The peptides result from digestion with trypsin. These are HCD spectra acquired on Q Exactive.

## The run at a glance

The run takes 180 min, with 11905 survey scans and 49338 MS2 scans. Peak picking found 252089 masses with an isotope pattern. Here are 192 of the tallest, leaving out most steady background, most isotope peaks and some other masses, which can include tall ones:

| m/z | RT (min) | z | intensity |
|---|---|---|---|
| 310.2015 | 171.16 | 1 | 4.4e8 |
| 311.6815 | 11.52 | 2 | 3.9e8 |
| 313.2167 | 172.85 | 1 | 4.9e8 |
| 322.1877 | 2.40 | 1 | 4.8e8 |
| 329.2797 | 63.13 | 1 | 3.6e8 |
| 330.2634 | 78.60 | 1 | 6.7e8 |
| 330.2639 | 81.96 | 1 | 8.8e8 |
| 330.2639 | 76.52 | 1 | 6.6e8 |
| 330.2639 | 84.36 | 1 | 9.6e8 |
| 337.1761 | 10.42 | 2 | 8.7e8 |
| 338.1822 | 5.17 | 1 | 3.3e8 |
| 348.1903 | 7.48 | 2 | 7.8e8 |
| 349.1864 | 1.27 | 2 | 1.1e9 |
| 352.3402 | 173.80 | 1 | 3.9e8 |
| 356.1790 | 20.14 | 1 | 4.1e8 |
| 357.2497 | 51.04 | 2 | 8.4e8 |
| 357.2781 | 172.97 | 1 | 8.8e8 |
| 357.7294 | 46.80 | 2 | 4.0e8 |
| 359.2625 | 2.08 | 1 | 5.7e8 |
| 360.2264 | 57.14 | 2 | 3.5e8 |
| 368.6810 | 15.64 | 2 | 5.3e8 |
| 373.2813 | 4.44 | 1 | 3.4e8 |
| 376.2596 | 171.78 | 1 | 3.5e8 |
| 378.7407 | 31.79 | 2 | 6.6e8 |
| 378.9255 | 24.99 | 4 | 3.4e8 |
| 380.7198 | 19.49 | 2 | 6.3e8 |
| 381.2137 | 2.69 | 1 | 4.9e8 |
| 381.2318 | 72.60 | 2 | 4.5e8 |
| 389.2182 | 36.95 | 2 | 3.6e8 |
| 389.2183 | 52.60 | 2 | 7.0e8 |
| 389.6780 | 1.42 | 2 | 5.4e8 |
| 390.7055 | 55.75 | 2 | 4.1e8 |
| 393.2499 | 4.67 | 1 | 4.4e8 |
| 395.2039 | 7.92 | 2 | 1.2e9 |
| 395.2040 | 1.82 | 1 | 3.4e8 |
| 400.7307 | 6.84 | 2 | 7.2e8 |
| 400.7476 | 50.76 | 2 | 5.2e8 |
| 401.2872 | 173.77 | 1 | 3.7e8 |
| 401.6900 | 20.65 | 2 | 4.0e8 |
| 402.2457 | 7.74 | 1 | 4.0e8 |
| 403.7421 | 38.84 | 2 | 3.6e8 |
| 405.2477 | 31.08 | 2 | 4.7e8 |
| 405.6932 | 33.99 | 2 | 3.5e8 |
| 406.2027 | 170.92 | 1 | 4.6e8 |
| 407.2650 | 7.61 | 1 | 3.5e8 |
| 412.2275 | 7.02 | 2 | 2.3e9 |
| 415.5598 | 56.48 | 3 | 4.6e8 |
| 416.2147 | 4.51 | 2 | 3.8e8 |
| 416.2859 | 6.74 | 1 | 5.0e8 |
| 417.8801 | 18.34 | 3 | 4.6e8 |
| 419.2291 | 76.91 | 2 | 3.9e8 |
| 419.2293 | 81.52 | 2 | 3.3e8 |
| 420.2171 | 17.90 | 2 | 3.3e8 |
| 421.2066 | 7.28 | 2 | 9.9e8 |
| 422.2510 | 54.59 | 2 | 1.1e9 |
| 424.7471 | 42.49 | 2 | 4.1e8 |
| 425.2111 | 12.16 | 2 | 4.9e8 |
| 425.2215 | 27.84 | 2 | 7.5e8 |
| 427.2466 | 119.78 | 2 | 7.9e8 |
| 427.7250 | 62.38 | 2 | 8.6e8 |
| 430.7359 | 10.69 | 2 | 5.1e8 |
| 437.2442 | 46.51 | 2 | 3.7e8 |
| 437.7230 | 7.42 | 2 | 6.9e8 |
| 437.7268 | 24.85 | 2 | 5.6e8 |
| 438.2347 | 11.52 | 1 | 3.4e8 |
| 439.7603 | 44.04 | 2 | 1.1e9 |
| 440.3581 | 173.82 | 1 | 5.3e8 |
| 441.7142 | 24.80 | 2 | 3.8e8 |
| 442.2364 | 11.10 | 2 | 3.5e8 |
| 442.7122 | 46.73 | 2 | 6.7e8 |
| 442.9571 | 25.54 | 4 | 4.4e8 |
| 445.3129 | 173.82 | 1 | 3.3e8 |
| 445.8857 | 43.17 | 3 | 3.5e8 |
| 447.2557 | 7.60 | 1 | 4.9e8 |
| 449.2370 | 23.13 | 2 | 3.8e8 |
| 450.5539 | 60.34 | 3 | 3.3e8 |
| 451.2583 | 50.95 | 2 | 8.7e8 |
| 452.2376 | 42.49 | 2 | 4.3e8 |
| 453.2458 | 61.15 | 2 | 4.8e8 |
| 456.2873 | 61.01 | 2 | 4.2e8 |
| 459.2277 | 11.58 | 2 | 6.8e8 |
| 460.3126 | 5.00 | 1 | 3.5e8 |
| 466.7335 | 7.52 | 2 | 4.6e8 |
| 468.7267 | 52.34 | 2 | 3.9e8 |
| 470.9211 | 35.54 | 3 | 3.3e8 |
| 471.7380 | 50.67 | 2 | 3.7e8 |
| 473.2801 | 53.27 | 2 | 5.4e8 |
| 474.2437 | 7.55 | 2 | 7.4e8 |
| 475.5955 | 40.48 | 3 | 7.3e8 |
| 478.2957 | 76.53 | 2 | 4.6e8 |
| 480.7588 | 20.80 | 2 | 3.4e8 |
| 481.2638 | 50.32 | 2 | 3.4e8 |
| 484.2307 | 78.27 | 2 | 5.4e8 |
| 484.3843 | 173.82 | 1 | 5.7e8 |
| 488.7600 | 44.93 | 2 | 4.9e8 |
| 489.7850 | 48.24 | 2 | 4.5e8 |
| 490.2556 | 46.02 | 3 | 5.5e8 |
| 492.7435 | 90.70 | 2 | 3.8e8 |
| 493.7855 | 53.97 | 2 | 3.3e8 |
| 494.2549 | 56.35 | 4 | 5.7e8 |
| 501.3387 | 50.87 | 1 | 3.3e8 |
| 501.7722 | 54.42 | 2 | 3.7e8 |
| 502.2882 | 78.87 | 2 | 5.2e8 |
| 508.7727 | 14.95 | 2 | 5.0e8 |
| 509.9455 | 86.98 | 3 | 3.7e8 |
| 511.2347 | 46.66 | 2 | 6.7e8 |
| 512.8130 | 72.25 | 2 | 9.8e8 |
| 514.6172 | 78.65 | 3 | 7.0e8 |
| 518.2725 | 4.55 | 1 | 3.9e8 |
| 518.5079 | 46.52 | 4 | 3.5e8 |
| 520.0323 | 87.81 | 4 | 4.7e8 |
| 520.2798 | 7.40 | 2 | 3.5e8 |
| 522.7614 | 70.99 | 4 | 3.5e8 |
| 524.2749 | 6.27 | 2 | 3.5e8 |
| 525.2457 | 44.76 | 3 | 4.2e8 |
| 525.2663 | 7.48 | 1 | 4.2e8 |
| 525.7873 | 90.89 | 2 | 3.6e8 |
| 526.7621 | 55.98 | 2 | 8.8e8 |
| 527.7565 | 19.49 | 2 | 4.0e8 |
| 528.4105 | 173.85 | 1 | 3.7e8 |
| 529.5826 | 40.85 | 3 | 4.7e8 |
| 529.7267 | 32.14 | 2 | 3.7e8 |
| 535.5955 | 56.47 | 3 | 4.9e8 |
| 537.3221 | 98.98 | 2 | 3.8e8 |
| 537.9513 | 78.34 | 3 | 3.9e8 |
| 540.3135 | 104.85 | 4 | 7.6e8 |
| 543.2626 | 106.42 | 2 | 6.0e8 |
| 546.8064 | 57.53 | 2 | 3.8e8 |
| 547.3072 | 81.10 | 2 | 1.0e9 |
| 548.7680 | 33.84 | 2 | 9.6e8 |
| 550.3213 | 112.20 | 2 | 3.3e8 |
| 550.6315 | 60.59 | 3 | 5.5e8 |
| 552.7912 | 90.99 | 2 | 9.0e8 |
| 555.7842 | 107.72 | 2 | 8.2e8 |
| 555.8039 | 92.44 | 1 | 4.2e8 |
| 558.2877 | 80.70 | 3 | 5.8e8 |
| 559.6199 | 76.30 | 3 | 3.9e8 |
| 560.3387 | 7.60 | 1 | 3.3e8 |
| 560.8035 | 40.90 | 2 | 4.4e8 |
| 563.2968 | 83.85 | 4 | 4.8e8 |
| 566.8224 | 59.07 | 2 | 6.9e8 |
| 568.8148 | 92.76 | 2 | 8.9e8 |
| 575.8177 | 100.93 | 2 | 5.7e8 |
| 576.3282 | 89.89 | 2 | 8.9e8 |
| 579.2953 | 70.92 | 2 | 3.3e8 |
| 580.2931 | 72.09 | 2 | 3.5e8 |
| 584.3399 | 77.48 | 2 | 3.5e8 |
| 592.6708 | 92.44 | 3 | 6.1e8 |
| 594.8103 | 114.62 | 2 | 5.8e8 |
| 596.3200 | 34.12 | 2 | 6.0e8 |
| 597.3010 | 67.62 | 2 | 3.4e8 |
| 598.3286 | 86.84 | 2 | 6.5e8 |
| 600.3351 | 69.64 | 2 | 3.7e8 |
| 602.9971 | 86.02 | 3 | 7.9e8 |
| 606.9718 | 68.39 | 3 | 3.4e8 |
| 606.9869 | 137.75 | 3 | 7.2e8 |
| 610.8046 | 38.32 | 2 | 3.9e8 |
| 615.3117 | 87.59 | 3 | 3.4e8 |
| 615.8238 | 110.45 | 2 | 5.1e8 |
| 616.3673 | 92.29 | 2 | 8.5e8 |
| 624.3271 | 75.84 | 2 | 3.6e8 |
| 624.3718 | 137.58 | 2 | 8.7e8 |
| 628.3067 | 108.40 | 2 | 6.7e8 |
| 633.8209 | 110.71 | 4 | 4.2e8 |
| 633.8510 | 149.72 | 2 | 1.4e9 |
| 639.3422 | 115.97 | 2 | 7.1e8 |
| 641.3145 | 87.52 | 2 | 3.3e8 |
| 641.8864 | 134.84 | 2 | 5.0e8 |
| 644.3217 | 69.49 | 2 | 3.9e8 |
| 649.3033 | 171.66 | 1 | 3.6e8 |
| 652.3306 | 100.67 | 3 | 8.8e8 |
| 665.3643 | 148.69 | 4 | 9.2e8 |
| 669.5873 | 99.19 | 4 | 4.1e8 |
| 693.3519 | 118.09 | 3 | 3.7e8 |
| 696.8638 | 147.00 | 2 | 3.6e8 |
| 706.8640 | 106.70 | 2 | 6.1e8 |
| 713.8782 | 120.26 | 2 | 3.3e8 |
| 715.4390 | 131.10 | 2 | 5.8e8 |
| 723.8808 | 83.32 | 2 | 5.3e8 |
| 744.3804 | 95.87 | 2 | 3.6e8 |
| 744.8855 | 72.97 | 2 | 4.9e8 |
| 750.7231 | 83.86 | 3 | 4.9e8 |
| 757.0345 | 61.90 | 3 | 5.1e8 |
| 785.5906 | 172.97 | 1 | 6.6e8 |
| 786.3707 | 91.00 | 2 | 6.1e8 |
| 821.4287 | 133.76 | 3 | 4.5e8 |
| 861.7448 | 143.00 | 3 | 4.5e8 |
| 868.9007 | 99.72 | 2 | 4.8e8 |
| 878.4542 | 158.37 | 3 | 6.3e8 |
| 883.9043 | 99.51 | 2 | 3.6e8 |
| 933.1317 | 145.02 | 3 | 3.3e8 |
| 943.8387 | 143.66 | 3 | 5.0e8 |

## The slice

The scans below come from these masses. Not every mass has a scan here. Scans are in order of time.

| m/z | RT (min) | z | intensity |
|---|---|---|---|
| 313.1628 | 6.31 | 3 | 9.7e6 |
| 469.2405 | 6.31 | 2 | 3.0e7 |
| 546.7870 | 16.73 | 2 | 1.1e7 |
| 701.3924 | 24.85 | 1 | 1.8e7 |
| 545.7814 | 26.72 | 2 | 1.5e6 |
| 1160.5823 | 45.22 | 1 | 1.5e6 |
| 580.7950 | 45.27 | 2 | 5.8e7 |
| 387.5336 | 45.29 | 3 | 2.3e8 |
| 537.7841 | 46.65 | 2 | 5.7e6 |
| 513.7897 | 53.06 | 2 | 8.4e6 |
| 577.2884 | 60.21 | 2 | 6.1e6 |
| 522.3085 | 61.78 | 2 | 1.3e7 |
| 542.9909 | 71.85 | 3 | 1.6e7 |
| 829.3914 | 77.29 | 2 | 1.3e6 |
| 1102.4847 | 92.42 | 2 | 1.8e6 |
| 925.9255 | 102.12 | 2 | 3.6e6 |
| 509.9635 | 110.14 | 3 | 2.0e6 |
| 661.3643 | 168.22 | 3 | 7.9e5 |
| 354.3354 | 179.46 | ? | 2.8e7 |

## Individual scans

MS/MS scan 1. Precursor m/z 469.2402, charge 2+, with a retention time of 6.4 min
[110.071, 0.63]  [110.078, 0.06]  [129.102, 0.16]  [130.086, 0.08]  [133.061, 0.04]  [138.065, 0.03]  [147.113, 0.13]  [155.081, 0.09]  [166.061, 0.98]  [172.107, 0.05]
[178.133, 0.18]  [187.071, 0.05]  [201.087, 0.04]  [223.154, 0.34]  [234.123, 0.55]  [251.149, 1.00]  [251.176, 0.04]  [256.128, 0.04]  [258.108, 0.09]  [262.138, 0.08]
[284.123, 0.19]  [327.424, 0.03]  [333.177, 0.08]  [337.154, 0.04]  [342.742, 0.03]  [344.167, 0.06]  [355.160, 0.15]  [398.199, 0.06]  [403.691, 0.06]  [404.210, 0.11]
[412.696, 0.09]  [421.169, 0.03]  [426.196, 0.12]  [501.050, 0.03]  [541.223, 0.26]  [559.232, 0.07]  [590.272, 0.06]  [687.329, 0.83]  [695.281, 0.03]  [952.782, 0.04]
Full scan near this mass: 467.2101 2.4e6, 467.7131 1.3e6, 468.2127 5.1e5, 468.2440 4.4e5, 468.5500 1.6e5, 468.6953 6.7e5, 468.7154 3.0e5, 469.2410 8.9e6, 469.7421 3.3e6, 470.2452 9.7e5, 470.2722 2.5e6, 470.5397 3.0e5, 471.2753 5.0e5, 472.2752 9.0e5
Top hit: IHPGEAADK
Probability correct: 0.99
Matched peaks: 110.071 Imm-H, 129.102 y1-H2O, 130.086 y1-NH3, 147.113 y1, 155.081 int PG, 187.071 int GE, 201.087 int EA, 223.154 a2, 251.149 b2, 258.108 int GEA, 262.138 y2, 284.123 int PGE, 333.177 y3, 344.167 y7++, 355.160 int PGEA, 403.691 y8-H2O++, 404.210 y4, 412.696 y8++, 426.196 int PGEAA, 541.223 int PGEAAD, 590.272 y6, 687.329 y7

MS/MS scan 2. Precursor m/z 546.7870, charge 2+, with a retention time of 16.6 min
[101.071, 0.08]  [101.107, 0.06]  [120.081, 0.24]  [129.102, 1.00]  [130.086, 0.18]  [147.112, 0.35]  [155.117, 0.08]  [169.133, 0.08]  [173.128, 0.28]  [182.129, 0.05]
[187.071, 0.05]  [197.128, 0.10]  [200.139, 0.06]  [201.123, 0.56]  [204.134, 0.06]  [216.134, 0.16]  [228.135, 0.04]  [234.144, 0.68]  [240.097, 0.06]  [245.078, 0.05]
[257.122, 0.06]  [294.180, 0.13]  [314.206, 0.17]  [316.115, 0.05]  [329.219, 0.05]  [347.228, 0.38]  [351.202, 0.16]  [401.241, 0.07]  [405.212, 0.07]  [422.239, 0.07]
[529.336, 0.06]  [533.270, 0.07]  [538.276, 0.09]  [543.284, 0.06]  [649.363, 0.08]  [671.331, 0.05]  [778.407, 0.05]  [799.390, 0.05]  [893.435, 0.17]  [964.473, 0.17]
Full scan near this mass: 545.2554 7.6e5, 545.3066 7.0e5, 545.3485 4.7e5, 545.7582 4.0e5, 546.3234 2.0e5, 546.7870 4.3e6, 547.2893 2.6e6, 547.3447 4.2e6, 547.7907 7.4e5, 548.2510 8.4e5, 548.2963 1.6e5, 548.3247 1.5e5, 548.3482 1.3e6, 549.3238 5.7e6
Top hit: KADEVQQFK
Probability correct: 0.99
Matched peaks: 101.071 Imm-Q, 101.107 a1, 120.081 Imm-F, 129.102 y1-H2O, 130.086 y1-NH3, 147.112 y1, 182.129 b2-H2O, 200.139 b2, 294.180 y2, 316.115 int ADE, 405.212 y3-NH3, 422.239 y3, 533.270 y4-NH3, 538.276 p-NH3++, 543.284 b5, 649.363 y5, 671.331 b6, 778.407 y6, 799.390 b7, 893.435 y7, 964.473 y8

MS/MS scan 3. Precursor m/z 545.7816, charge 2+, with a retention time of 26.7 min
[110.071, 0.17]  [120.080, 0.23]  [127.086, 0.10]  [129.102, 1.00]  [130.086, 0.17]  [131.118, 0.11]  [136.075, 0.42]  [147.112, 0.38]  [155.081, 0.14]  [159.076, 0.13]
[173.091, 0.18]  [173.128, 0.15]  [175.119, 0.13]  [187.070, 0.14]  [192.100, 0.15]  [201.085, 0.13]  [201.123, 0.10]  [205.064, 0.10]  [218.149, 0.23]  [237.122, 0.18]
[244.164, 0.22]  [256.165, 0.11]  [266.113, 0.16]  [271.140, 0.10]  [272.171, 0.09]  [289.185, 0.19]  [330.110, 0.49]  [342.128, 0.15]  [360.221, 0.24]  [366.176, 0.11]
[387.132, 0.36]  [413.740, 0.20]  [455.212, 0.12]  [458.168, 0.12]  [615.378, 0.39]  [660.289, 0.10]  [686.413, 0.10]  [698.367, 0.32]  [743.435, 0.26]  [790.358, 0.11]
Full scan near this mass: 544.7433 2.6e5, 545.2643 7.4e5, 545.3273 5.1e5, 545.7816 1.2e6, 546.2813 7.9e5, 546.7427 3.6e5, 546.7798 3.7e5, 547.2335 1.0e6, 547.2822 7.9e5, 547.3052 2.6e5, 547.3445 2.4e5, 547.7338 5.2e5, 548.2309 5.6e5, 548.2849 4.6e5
Top hit: EAM(ox)GAAAIAAAK
Probability correct: 0.99
Matched peaks: 129.102 y1-H2O, 130.086 y1-NH3, 147.112 y1, 173.091 a2, 201.085 b2, 201.123 y2-NH3, 205.064 int M(ox)G, 218.149 y2, 256.165 int AAI, 271.140 int GAAA, 289.185 y3, 330.110 b3-H2O, 360.221 y4, 387.132 b4-H2O, 458.168 b5-H2O, 615.378 y7, 686.413 y8, 743.435 y9

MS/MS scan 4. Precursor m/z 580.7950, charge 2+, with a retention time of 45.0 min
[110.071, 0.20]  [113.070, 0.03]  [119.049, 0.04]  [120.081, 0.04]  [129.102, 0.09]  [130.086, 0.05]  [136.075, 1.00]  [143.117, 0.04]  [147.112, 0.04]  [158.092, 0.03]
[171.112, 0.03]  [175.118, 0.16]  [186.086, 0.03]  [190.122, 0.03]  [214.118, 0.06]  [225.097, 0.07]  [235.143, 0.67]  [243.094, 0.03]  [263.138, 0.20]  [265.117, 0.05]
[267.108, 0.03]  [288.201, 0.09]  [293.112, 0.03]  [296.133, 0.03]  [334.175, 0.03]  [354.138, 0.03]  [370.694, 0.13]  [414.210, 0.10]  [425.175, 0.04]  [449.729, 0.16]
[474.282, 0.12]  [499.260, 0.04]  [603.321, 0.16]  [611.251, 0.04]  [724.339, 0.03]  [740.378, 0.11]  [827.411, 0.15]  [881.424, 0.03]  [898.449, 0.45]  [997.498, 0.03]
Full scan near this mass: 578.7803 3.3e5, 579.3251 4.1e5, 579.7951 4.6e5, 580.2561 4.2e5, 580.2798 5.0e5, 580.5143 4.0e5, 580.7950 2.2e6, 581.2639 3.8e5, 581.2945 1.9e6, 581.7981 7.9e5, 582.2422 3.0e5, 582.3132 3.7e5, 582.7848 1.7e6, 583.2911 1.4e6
Top hit: YVASHEWLR
Probability correct: 0.99
Matched peaks: 110.071 Imm-H, 136.075 Imm-Y, 143.117 int VA-CO, 158.092 y1-NH3, 171.112 int VA, 175.118 y1, 225.097 int SH, 235.143 a2, 263.138 b2, 267.108 int HE, 288.201 y2, 296.133 int ASH, 334.175 b3, 354.138 int SHE, 370.694 y5++, 414.210 y6++, 425.175 int ASHE, 449.729 y7++, 474.282 y3, 499.260 y8++, 603.321 y4, 740.378 y5, 827.411 y6, 881.424 y7-NH3, 898.449 y7

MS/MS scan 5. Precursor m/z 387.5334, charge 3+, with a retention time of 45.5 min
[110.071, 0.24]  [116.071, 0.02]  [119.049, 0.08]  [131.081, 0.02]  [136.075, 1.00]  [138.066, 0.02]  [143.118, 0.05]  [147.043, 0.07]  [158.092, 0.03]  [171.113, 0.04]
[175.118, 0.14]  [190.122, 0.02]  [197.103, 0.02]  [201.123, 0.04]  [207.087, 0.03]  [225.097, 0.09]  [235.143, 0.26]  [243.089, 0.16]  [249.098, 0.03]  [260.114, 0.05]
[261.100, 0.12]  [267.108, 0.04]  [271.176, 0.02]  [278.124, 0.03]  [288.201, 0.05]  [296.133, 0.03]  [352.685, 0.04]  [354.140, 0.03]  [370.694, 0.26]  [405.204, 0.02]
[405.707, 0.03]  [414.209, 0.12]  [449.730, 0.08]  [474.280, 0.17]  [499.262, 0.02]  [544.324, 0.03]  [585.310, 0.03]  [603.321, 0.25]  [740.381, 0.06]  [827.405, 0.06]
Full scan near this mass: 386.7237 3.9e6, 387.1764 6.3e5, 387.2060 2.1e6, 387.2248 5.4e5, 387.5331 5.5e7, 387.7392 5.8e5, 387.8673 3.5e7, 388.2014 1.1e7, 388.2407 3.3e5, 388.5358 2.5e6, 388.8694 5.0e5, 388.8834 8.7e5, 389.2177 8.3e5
Same neutral mass as scan 4, at another charge. The peaks in common include that scan's y3, y4, y5, y5++, y6, y6++, y7++ and y8++.
Top hit: YVASHEWLR
Probability correct: 0.99
Matched peaks: 110.071 Imm-H, 136.075 Imm-Y, 143.118 int VA-CO, 158.092 y1-NH3, 171.113 int VA, 175.118 y1, 197.103 int SH-CO, 207.087 int SH-H2O, 225.097 int SH, 235.143 a2, 249.098 int HE-H2O, 267.108 int HE, 271.176 y2-NH3, 278.124 int ASH-H2O, 288.201 y2, 296.133 int ASH, 354.140 int SHE, 370.694 y5++, 405.204 y6-H2O++, 414.209 y6++, 449.730 y7++, 474.280 y3, 499.262 y8++, 585.310 y4-H2O, 603.321 y4, 740.381 y5, 827.405 y6

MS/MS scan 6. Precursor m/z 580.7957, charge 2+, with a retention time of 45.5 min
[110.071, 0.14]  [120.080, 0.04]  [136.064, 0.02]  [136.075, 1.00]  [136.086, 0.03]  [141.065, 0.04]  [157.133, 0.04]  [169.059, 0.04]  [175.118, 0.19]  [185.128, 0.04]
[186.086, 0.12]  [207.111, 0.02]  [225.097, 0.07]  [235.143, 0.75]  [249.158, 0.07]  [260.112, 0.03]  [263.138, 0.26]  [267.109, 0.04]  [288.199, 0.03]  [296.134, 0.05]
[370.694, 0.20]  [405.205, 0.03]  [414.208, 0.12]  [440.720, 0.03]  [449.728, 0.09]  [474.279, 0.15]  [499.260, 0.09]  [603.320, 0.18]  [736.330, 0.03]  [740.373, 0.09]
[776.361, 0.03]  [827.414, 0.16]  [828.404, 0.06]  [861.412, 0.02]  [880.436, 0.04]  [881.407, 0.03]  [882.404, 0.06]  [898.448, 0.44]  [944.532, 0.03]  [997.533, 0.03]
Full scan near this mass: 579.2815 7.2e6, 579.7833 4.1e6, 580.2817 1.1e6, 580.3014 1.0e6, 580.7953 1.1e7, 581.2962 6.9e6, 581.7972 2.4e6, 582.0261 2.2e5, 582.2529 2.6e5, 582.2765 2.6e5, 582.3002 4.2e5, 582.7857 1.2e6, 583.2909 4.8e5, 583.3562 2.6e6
Same precursor as scan 4. The peaks in common include that scan's y4, y5, y5++, y6, y6++, y7, y7++ and y8++.
Top hit: YVASHEWLR
Probability correct: 0.99
Matched peaks: 110.071 Imm-H, 136.075 Imm-Y, 175.118 y1, 225.097 int SH, 235.143 a2, 263.138 b2, 267.109 int HE, 288.199 y2, 296.134 int ASH, 370.694 y5++, 405.205 y6-H2O++, 414.208 y6++, 440.720 y7-H2O++, 449.728 y7++, 474.279 y3, 499.260 y8++, 603.320 y4, 740.373 y5, 827.414 y6, 880.436 y7-H2O, 898.448 y7

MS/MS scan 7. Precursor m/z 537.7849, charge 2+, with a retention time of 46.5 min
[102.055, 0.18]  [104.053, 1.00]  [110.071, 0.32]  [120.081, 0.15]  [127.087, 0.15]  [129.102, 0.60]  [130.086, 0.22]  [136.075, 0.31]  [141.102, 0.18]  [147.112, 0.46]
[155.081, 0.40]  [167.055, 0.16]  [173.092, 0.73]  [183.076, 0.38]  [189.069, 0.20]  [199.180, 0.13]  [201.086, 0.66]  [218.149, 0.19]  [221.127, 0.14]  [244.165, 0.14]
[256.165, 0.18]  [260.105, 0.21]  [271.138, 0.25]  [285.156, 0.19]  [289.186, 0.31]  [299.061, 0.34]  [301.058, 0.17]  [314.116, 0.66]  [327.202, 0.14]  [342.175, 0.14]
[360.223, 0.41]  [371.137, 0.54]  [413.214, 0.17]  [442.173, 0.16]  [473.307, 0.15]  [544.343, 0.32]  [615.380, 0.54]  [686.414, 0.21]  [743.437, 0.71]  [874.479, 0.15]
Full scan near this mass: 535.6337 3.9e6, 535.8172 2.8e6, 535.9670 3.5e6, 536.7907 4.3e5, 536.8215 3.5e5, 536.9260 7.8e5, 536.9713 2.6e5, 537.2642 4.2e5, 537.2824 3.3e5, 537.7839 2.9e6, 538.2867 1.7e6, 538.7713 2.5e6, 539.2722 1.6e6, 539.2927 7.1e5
Against scan 3, this peptide measures about 15.99 Da lighter. Recurring here: scan 3's b2, y1, y2, y3, y4, y7, y8 and y9.
Top hit: EAMGAAAIAAAK
Probability correct: 0.99
Matched peaks: 102.055 a1, 104.053 Imm-M, 129.102 y1-H2O, 130.086 y1-NH3, 147.112 y1, 173.092 a2, 183.076 b2-H2O, 189.069 int MG, 201.086 b2, 218.149 y2, 256.165 int AAI, 260.105 int AMG, 271.138 int GAAA, 289.186 y3, 314.116 b3-H2O, 327.202 int AAAI, 360.223 y4, 371.137 b4-H2O, 442.173 b5-H2O, 473.307 y5, 544.343 y6, 615.380 y7, 686.414 y8, 743.437 y9, 874.479 y10

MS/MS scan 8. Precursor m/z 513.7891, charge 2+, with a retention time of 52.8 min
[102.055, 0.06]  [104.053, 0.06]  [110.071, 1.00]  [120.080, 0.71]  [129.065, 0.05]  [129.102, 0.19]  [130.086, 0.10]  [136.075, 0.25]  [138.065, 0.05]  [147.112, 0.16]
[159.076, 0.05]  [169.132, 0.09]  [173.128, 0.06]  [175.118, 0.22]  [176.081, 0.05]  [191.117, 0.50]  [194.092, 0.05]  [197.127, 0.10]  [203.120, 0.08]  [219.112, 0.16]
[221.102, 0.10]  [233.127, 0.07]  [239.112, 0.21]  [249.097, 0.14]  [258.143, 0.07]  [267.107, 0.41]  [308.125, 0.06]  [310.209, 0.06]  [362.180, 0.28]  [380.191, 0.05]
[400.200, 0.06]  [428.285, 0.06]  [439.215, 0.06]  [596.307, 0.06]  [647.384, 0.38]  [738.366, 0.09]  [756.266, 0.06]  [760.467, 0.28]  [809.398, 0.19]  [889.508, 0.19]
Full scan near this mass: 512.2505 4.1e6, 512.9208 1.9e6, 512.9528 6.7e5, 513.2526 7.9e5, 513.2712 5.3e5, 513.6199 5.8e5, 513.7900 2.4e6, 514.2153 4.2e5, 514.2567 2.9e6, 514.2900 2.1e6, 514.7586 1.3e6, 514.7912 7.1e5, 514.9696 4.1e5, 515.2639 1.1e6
Top hit: HELPVLYR
Probability correct: 0.99
Matched peaks: 102.055 Imm-E, 110.071 Imm-H, 136.075 Imm-Y, 169.132 int PV-CO, 175.118 y1, 197.127 int PV, 239.112 a2, 249.097 b2-H2O, 267.107 b2, 310.209 int LPV, 362.180 b3-H2O, 380.191 b3, 647.384 y5, 760.467 y6, 889.508 y7

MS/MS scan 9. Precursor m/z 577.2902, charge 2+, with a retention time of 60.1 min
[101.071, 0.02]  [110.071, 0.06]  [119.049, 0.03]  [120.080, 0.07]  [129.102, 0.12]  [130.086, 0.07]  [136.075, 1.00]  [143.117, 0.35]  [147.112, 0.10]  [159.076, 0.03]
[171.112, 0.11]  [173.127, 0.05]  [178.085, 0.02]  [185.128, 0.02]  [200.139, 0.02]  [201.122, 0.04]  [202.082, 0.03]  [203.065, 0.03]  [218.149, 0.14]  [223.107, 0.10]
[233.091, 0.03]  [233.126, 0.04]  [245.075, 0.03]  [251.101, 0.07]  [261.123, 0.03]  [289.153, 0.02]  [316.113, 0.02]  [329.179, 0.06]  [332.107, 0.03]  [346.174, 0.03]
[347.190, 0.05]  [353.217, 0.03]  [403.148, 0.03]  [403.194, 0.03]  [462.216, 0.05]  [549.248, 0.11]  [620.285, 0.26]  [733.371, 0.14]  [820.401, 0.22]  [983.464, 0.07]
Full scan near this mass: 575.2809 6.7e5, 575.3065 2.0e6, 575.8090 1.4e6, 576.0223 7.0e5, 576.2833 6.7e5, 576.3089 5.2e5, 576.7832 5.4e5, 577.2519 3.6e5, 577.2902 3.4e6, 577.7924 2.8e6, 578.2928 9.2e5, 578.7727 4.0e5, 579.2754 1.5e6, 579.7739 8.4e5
Top hit: GLYSLASDEAK
Probability correct: 0.99
Matched peaks: 129.102 y1-H2O, 130.086 y1-NH3, 136.075 Imm-Y, 143.117 a2, 147.112 y1, 159.076 int AS, 171.112 b2, 185.128 int LA, 200.139 y2-H2O, 201.122 y2-NH3, 203.065 int SD, 218.149 y2, 223.107 int YS-CO, 233.091 int YS-H2O, 245.075 int DE, 251.101 int YS, 316.113 int DEA, 329.179 y3-H2O, 332.107 int SDE, 347.190 y3, 403.194 b4-H2O, 462.216 y4, 549.248 y5, 620.285 y6, 733.371 y7, 820.401 y8, 983.464 y9

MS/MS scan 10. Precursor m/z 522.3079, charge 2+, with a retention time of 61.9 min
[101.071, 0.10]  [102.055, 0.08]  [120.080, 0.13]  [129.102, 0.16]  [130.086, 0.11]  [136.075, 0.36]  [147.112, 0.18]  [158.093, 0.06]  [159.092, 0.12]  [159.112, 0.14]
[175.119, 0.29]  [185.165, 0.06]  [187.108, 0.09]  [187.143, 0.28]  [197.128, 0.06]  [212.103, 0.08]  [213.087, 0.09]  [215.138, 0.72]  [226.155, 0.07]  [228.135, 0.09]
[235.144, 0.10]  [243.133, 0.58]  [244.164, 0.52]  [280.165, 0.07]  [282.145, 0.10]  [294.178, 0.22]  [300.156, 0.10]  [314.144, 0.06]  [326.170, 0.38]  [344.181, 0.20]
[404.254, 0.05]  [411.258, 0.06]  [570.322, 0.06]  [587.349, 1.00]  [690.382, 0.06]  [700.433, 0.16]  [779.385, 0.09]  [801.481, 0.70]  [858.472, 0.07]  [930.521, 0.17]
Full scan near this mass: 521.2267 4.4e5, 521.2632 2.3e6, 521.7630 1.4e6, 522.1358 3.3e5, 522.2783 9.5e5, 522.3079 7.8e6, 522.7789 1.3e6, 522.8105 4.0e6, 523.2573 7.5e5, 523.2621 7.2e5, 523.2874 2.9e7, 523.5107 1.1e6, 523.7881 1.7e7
Top hit: IETLPTTIR
Probability correct: 0.99
Matched peaks: 102.055 Imm-E, 158.093 y1-NH3, 175.119 y1, 215.138 a2, 243.133 b2, 282.145 int PTT-H2O, 294.178 y5++, 300.156 int PTT, 326.170 b3-H2O, 344.181 b3, 570.322 y5-NH3, 587.349 y5, 700.433 y6, 801.481 y7, 930.521 y8

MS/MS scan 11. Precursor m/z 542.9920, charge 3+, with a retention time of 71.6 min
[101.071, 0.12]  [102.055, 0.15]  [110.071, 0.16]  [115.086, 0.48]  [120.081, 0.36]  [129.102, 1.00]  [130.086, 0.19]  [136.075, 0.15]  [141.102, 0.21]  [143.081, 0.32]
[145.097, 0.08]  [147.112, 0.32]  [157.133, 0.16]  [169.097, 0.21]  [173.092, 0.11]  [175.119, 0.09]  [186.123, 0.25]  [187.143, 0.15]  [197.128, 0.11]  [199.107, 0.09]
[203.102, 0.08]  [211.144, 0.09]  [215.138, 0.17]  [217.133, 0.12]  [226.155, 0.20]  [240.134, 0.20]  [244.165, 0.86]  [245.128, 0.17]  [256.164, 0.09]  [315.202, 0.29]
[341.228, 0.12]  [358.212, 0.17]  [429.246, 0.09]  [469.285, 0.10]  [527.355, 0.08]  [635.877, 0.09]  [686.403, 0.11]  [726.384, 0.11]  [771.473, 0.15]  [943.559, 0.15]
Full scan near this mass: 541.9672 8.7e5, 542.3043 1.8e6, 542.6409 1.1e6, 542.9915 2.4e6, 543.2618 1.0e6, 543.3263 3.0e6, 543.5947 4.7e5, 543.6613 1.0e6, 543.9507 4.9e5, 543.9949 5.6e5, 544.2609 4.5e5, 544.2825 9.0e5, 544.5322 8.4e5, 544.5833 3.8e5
Top hit: AAITAAK(cam)ATPFIVAPK
Probability correct: 0.70
Matched peaks: 115.086 a2, 120.081 Imm-F, 129.102 y1-H2O, 130.086 y1-NH3, 141.102 int AP-CO, 143.081 b2, 145.097 int TA-CO, 147.112 y1, 169.097 int AP, 173.092 int TA, 187.143 int IT-CO, 197.128 int IT-H2O, 199.107 int TP, 215.138 int IT, 217.133 int PF-CO, 226.155 y2-H2O, 244.165 y2, 245.128 int PF, 256.164 b3, 315.202 y3, 358.212 int PFI, 429.246 int TAAK(cam), 527.355 y5, 635.877 y12++, 686.403 y13++, 771.473 y7, 943.559 y9

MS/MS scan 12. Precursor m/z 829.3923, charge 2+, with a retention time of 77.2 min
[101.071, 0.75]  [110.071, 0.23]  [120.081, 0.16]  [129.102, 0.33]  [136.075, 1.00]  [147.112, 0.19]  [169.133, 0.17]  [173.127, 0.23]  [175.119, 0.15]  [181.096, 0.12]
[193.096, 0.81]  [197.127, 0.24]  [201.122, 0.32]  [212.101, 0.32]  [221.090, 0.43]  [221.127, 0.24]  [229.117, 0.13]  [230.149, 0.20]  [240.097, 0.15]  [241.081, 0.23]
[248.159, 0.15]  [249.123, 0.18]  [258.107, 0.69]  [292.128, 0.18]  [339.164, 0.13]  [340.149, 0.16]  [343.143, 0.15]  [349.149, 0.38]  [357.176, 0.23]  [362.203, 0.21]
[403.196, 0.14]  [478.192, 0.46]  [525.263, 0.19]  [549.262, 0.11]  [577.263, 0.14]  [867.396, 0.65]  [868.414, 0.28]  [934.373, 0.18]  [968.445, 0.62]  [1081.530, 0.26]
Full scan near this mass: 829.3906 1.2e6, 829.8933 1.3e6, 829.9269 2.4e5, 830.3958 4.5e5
Top hit: GYQEVITPNM(ox)FNTK
Probability correct: 0.99
Matched peaks: 101.071 Imm-Q, 120.081 Imm-F, 129.102 y1-H2O, 136.075 Imm-Y, 147.112 y1, 193.096 a2, 201.122 int EV-CO, 212.101 int PN, 221.090 b2, 229.117 int EV, 230.149 y2-H2O, 240.097 int QE-H2O, 248.159 y2, 258.107 int QE, 292.128 int YQ, 339.164 int QEV-H2O, 349.149 b3, 357.176 int QEV, 362.203 y3, 478.192 b4, 549.262 a5, 577.263 b5, 867.396 y7, 968.445 y8, 1081.530 y9

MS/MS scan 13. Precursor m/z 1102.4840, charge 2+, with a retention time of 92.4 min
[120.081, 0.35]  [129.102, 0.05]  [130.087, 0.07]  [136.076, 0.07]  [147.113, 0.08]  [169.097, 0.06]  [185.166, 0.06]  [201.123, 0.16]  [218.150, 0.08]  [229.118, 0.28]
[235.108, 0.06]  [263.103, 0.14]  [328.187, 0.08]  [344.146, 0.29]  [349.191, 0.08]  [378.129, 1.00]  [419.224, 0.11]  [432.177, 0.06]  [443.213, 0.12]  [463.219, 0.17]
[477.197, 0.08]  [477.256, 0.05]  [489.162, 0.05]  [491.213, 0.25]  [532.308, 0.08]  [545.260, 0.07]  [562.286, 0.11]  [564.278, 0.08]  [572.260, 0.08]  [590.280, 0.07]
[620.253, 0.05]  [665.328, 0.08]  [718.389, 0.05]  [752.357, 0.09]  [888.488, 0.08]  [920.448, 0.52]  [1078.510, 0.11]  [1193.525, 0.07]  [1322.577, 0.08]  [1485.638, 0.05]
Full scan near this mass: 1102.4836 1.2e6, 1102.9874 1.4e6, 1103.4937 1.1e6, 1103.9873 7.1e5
Top hit: no peptide assigned

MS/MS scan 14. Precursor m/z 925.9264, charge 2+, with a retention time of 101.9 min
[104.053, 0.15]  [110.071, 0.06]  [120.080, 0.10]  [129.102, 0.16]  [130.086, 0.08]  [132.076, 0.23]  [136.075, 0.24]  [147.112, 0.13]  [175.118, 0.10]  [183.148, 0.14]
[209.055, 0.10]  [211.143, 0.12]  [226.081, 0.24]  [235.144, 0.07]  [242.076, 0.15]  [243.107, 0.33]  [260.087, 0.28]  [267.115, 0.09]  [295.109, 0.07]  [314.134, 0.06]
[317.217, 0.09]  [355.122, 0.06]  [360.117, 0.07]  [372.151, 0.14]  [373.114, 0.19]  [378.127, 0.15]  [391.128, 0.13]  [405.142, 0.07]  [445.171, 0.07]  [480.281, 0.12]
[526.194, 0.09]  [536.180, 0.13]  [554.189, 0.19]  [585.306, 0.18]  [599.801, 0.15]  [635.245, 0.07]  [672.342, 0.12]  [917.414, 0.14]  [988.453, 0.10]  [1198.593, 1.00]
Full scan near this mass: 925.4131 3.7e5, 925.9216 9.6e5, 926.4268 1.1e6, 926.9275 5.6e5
Top hit: DGSMYVPLANMSPNQAR
Probability correct: 0.99
Matched peaks: 104.053 Imm-M, 136.075 Imm-Y, 175.118 y1, 183.148 int PL-CO, 211.143 int PL, 242.076 b3-H2O, 243.107 int NQ, 260.087 b3, 267.115 int MY-CO, 295.109 int MY, 373.114 b4-H2O, 391.128 b4, 526.194 a5, 536.180 b5-H2O, 554.189 b5, 585.306 y5, 599.801 y11++, 635.245 b6-H2O, 672.342 y6, 917.414 y8, 988.453 y9, 1198.593 y11

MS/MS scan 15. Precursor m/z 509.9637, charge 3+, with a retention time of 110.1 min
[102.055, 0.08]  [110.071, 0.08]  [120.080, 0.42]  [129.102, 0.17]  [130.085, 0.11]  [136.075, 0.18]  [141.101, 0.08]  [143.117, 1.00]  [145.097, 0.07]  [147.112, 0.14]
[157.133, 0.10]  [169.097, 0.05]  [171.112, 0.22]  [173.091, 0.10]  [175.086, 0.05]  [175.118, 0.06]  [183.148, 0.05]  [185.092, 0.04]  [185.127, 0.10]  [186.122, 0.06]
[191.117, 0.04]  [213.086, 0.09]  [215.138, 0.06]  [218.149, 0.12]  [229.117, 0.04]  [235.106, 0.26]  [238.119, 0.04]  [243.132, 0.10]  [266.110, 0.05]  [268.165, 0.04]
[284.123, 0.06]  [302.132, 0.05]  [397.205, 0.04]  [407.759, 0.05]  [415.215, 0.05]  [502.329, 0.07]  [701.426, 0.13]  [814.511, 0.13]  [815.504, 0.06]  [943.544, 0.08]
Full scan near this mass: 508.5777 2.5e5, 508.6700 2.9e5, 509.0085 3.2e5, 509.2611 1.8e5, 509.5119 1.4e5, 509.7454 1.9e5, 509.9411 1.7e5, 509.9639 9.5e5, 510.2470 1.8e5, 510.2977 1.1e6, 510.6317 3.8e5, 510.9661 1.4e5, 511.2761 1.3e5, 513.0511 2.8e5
Top hit: GLETALELAQK(cam)VAK
Probability correct: 0.75
Matched peaks: 102.055 Imm-E, 129.102 y1-H2O, 130.085 y1-NH3, 143.117 a2, 145.097 int TA-CO, 147.112 y1, 157.133 int AL-CO, 171.112 b2, 173.091 int TA, 185.127 int AL, 215.138 int LE-CO, 218.149 y2, 243.132 int LE, 284.123 int ETA-H2O, 302.132 int ETA, 407.759 y7++, 415.215 int LETA, 502.329 y4, 701.426 y6, 814.511 y7, 943.544 y8

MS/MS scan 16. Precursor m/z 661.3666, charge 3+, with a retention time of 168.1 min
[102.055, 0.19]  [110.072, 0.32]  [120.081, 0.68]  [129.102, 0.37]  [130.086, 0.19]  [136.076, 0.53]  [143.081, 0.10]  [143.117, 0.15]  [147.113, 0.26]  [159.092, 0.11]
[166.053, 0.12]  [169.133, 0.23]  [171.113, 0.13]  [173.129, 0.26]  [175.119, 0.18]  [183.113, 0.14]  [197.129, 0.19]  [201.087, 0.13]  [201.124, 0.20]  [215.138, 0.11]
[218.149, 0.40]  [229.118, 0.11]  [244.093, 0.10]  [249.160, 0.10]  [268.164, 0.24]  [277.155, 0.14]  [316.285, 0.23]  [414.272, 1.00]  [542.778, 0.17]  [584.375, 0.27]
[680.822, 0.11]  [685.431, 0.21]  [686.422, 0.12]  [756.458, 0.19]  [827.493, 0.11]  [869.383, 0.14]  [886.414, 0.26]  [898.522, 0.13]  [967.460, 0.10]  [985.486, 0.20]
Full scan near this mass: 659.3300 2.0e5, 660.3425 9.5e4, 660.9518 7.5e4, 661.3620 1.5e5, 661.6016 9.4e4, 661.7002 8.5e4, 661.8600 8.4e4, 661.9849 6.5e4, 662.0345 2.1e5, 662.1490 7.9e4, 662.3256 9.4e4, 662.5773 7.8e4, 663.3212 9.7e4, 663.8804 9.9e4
Top hit: VTENEIAEVVAAATGIPVAK
Probability correct: 0.99
Matched peaks: 102.055 Imm-E, 129.102 y1-H2O, 130.086 y1-NH3, 143.081 int AA, 143.117 int VA-CO, 147.113 y1, 169.133 int PV-CO, 171.113 int VA, 173.129 a2, 183.113 b2-H2O, 197.129 int PV, 201.087 int AE, 201.124 b2, 218.149 y2, 229.118 int EV, 244.093 int EN, 268.164 int GIP, 414.272 y4, 584.375 y6, 685.431 y7, 756.458 y8, 827.493 y9, 869.383 b8-NH3, 886.414 b8, 898.522 y10, 967.460 b9-H2O, 985.486 b9

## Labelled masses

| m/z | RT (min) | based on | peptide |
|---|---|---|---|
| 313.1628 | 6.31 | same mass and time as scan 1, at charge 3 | IHPGEAADK |
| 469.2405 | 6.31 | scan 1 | IHPGEAADK |
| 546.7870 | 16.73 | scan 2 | KADEVQQFK |
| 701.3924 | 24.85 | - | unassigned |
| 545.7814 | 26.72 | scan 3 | EAM(ox)GAAAIAAAK |
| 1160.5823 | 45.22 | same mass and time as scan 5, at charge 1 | YVASHEWLR |
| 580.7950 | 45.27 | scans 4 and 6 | YVASHEWLR |
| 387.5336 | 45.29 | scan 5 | YVASHEWLR |
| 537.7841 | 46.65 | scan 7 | EAMGAAAIAAAK |
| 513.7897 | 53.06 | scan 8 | HELPVLYR |
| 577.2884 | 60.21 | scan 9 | GLYSLASDEAK |
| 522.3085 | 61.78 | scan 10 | IETLPTTIR |
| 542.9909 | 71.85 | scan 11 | AAITAAK(cam)ATPFIVAPK (uncertain) |
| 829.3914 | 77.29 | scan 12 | GYQEVITPNM(ox)FNTK |
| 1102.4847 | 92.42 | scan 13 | unassigned |
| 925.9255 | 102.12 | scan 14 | DGSMYVPLANMSPNQAR |
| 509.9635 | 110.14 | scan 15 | GLETALELAQK(cam)VAK (uncertain) |
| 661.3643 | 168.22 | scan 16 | VTENEIAEVVAAATGIPVAK |
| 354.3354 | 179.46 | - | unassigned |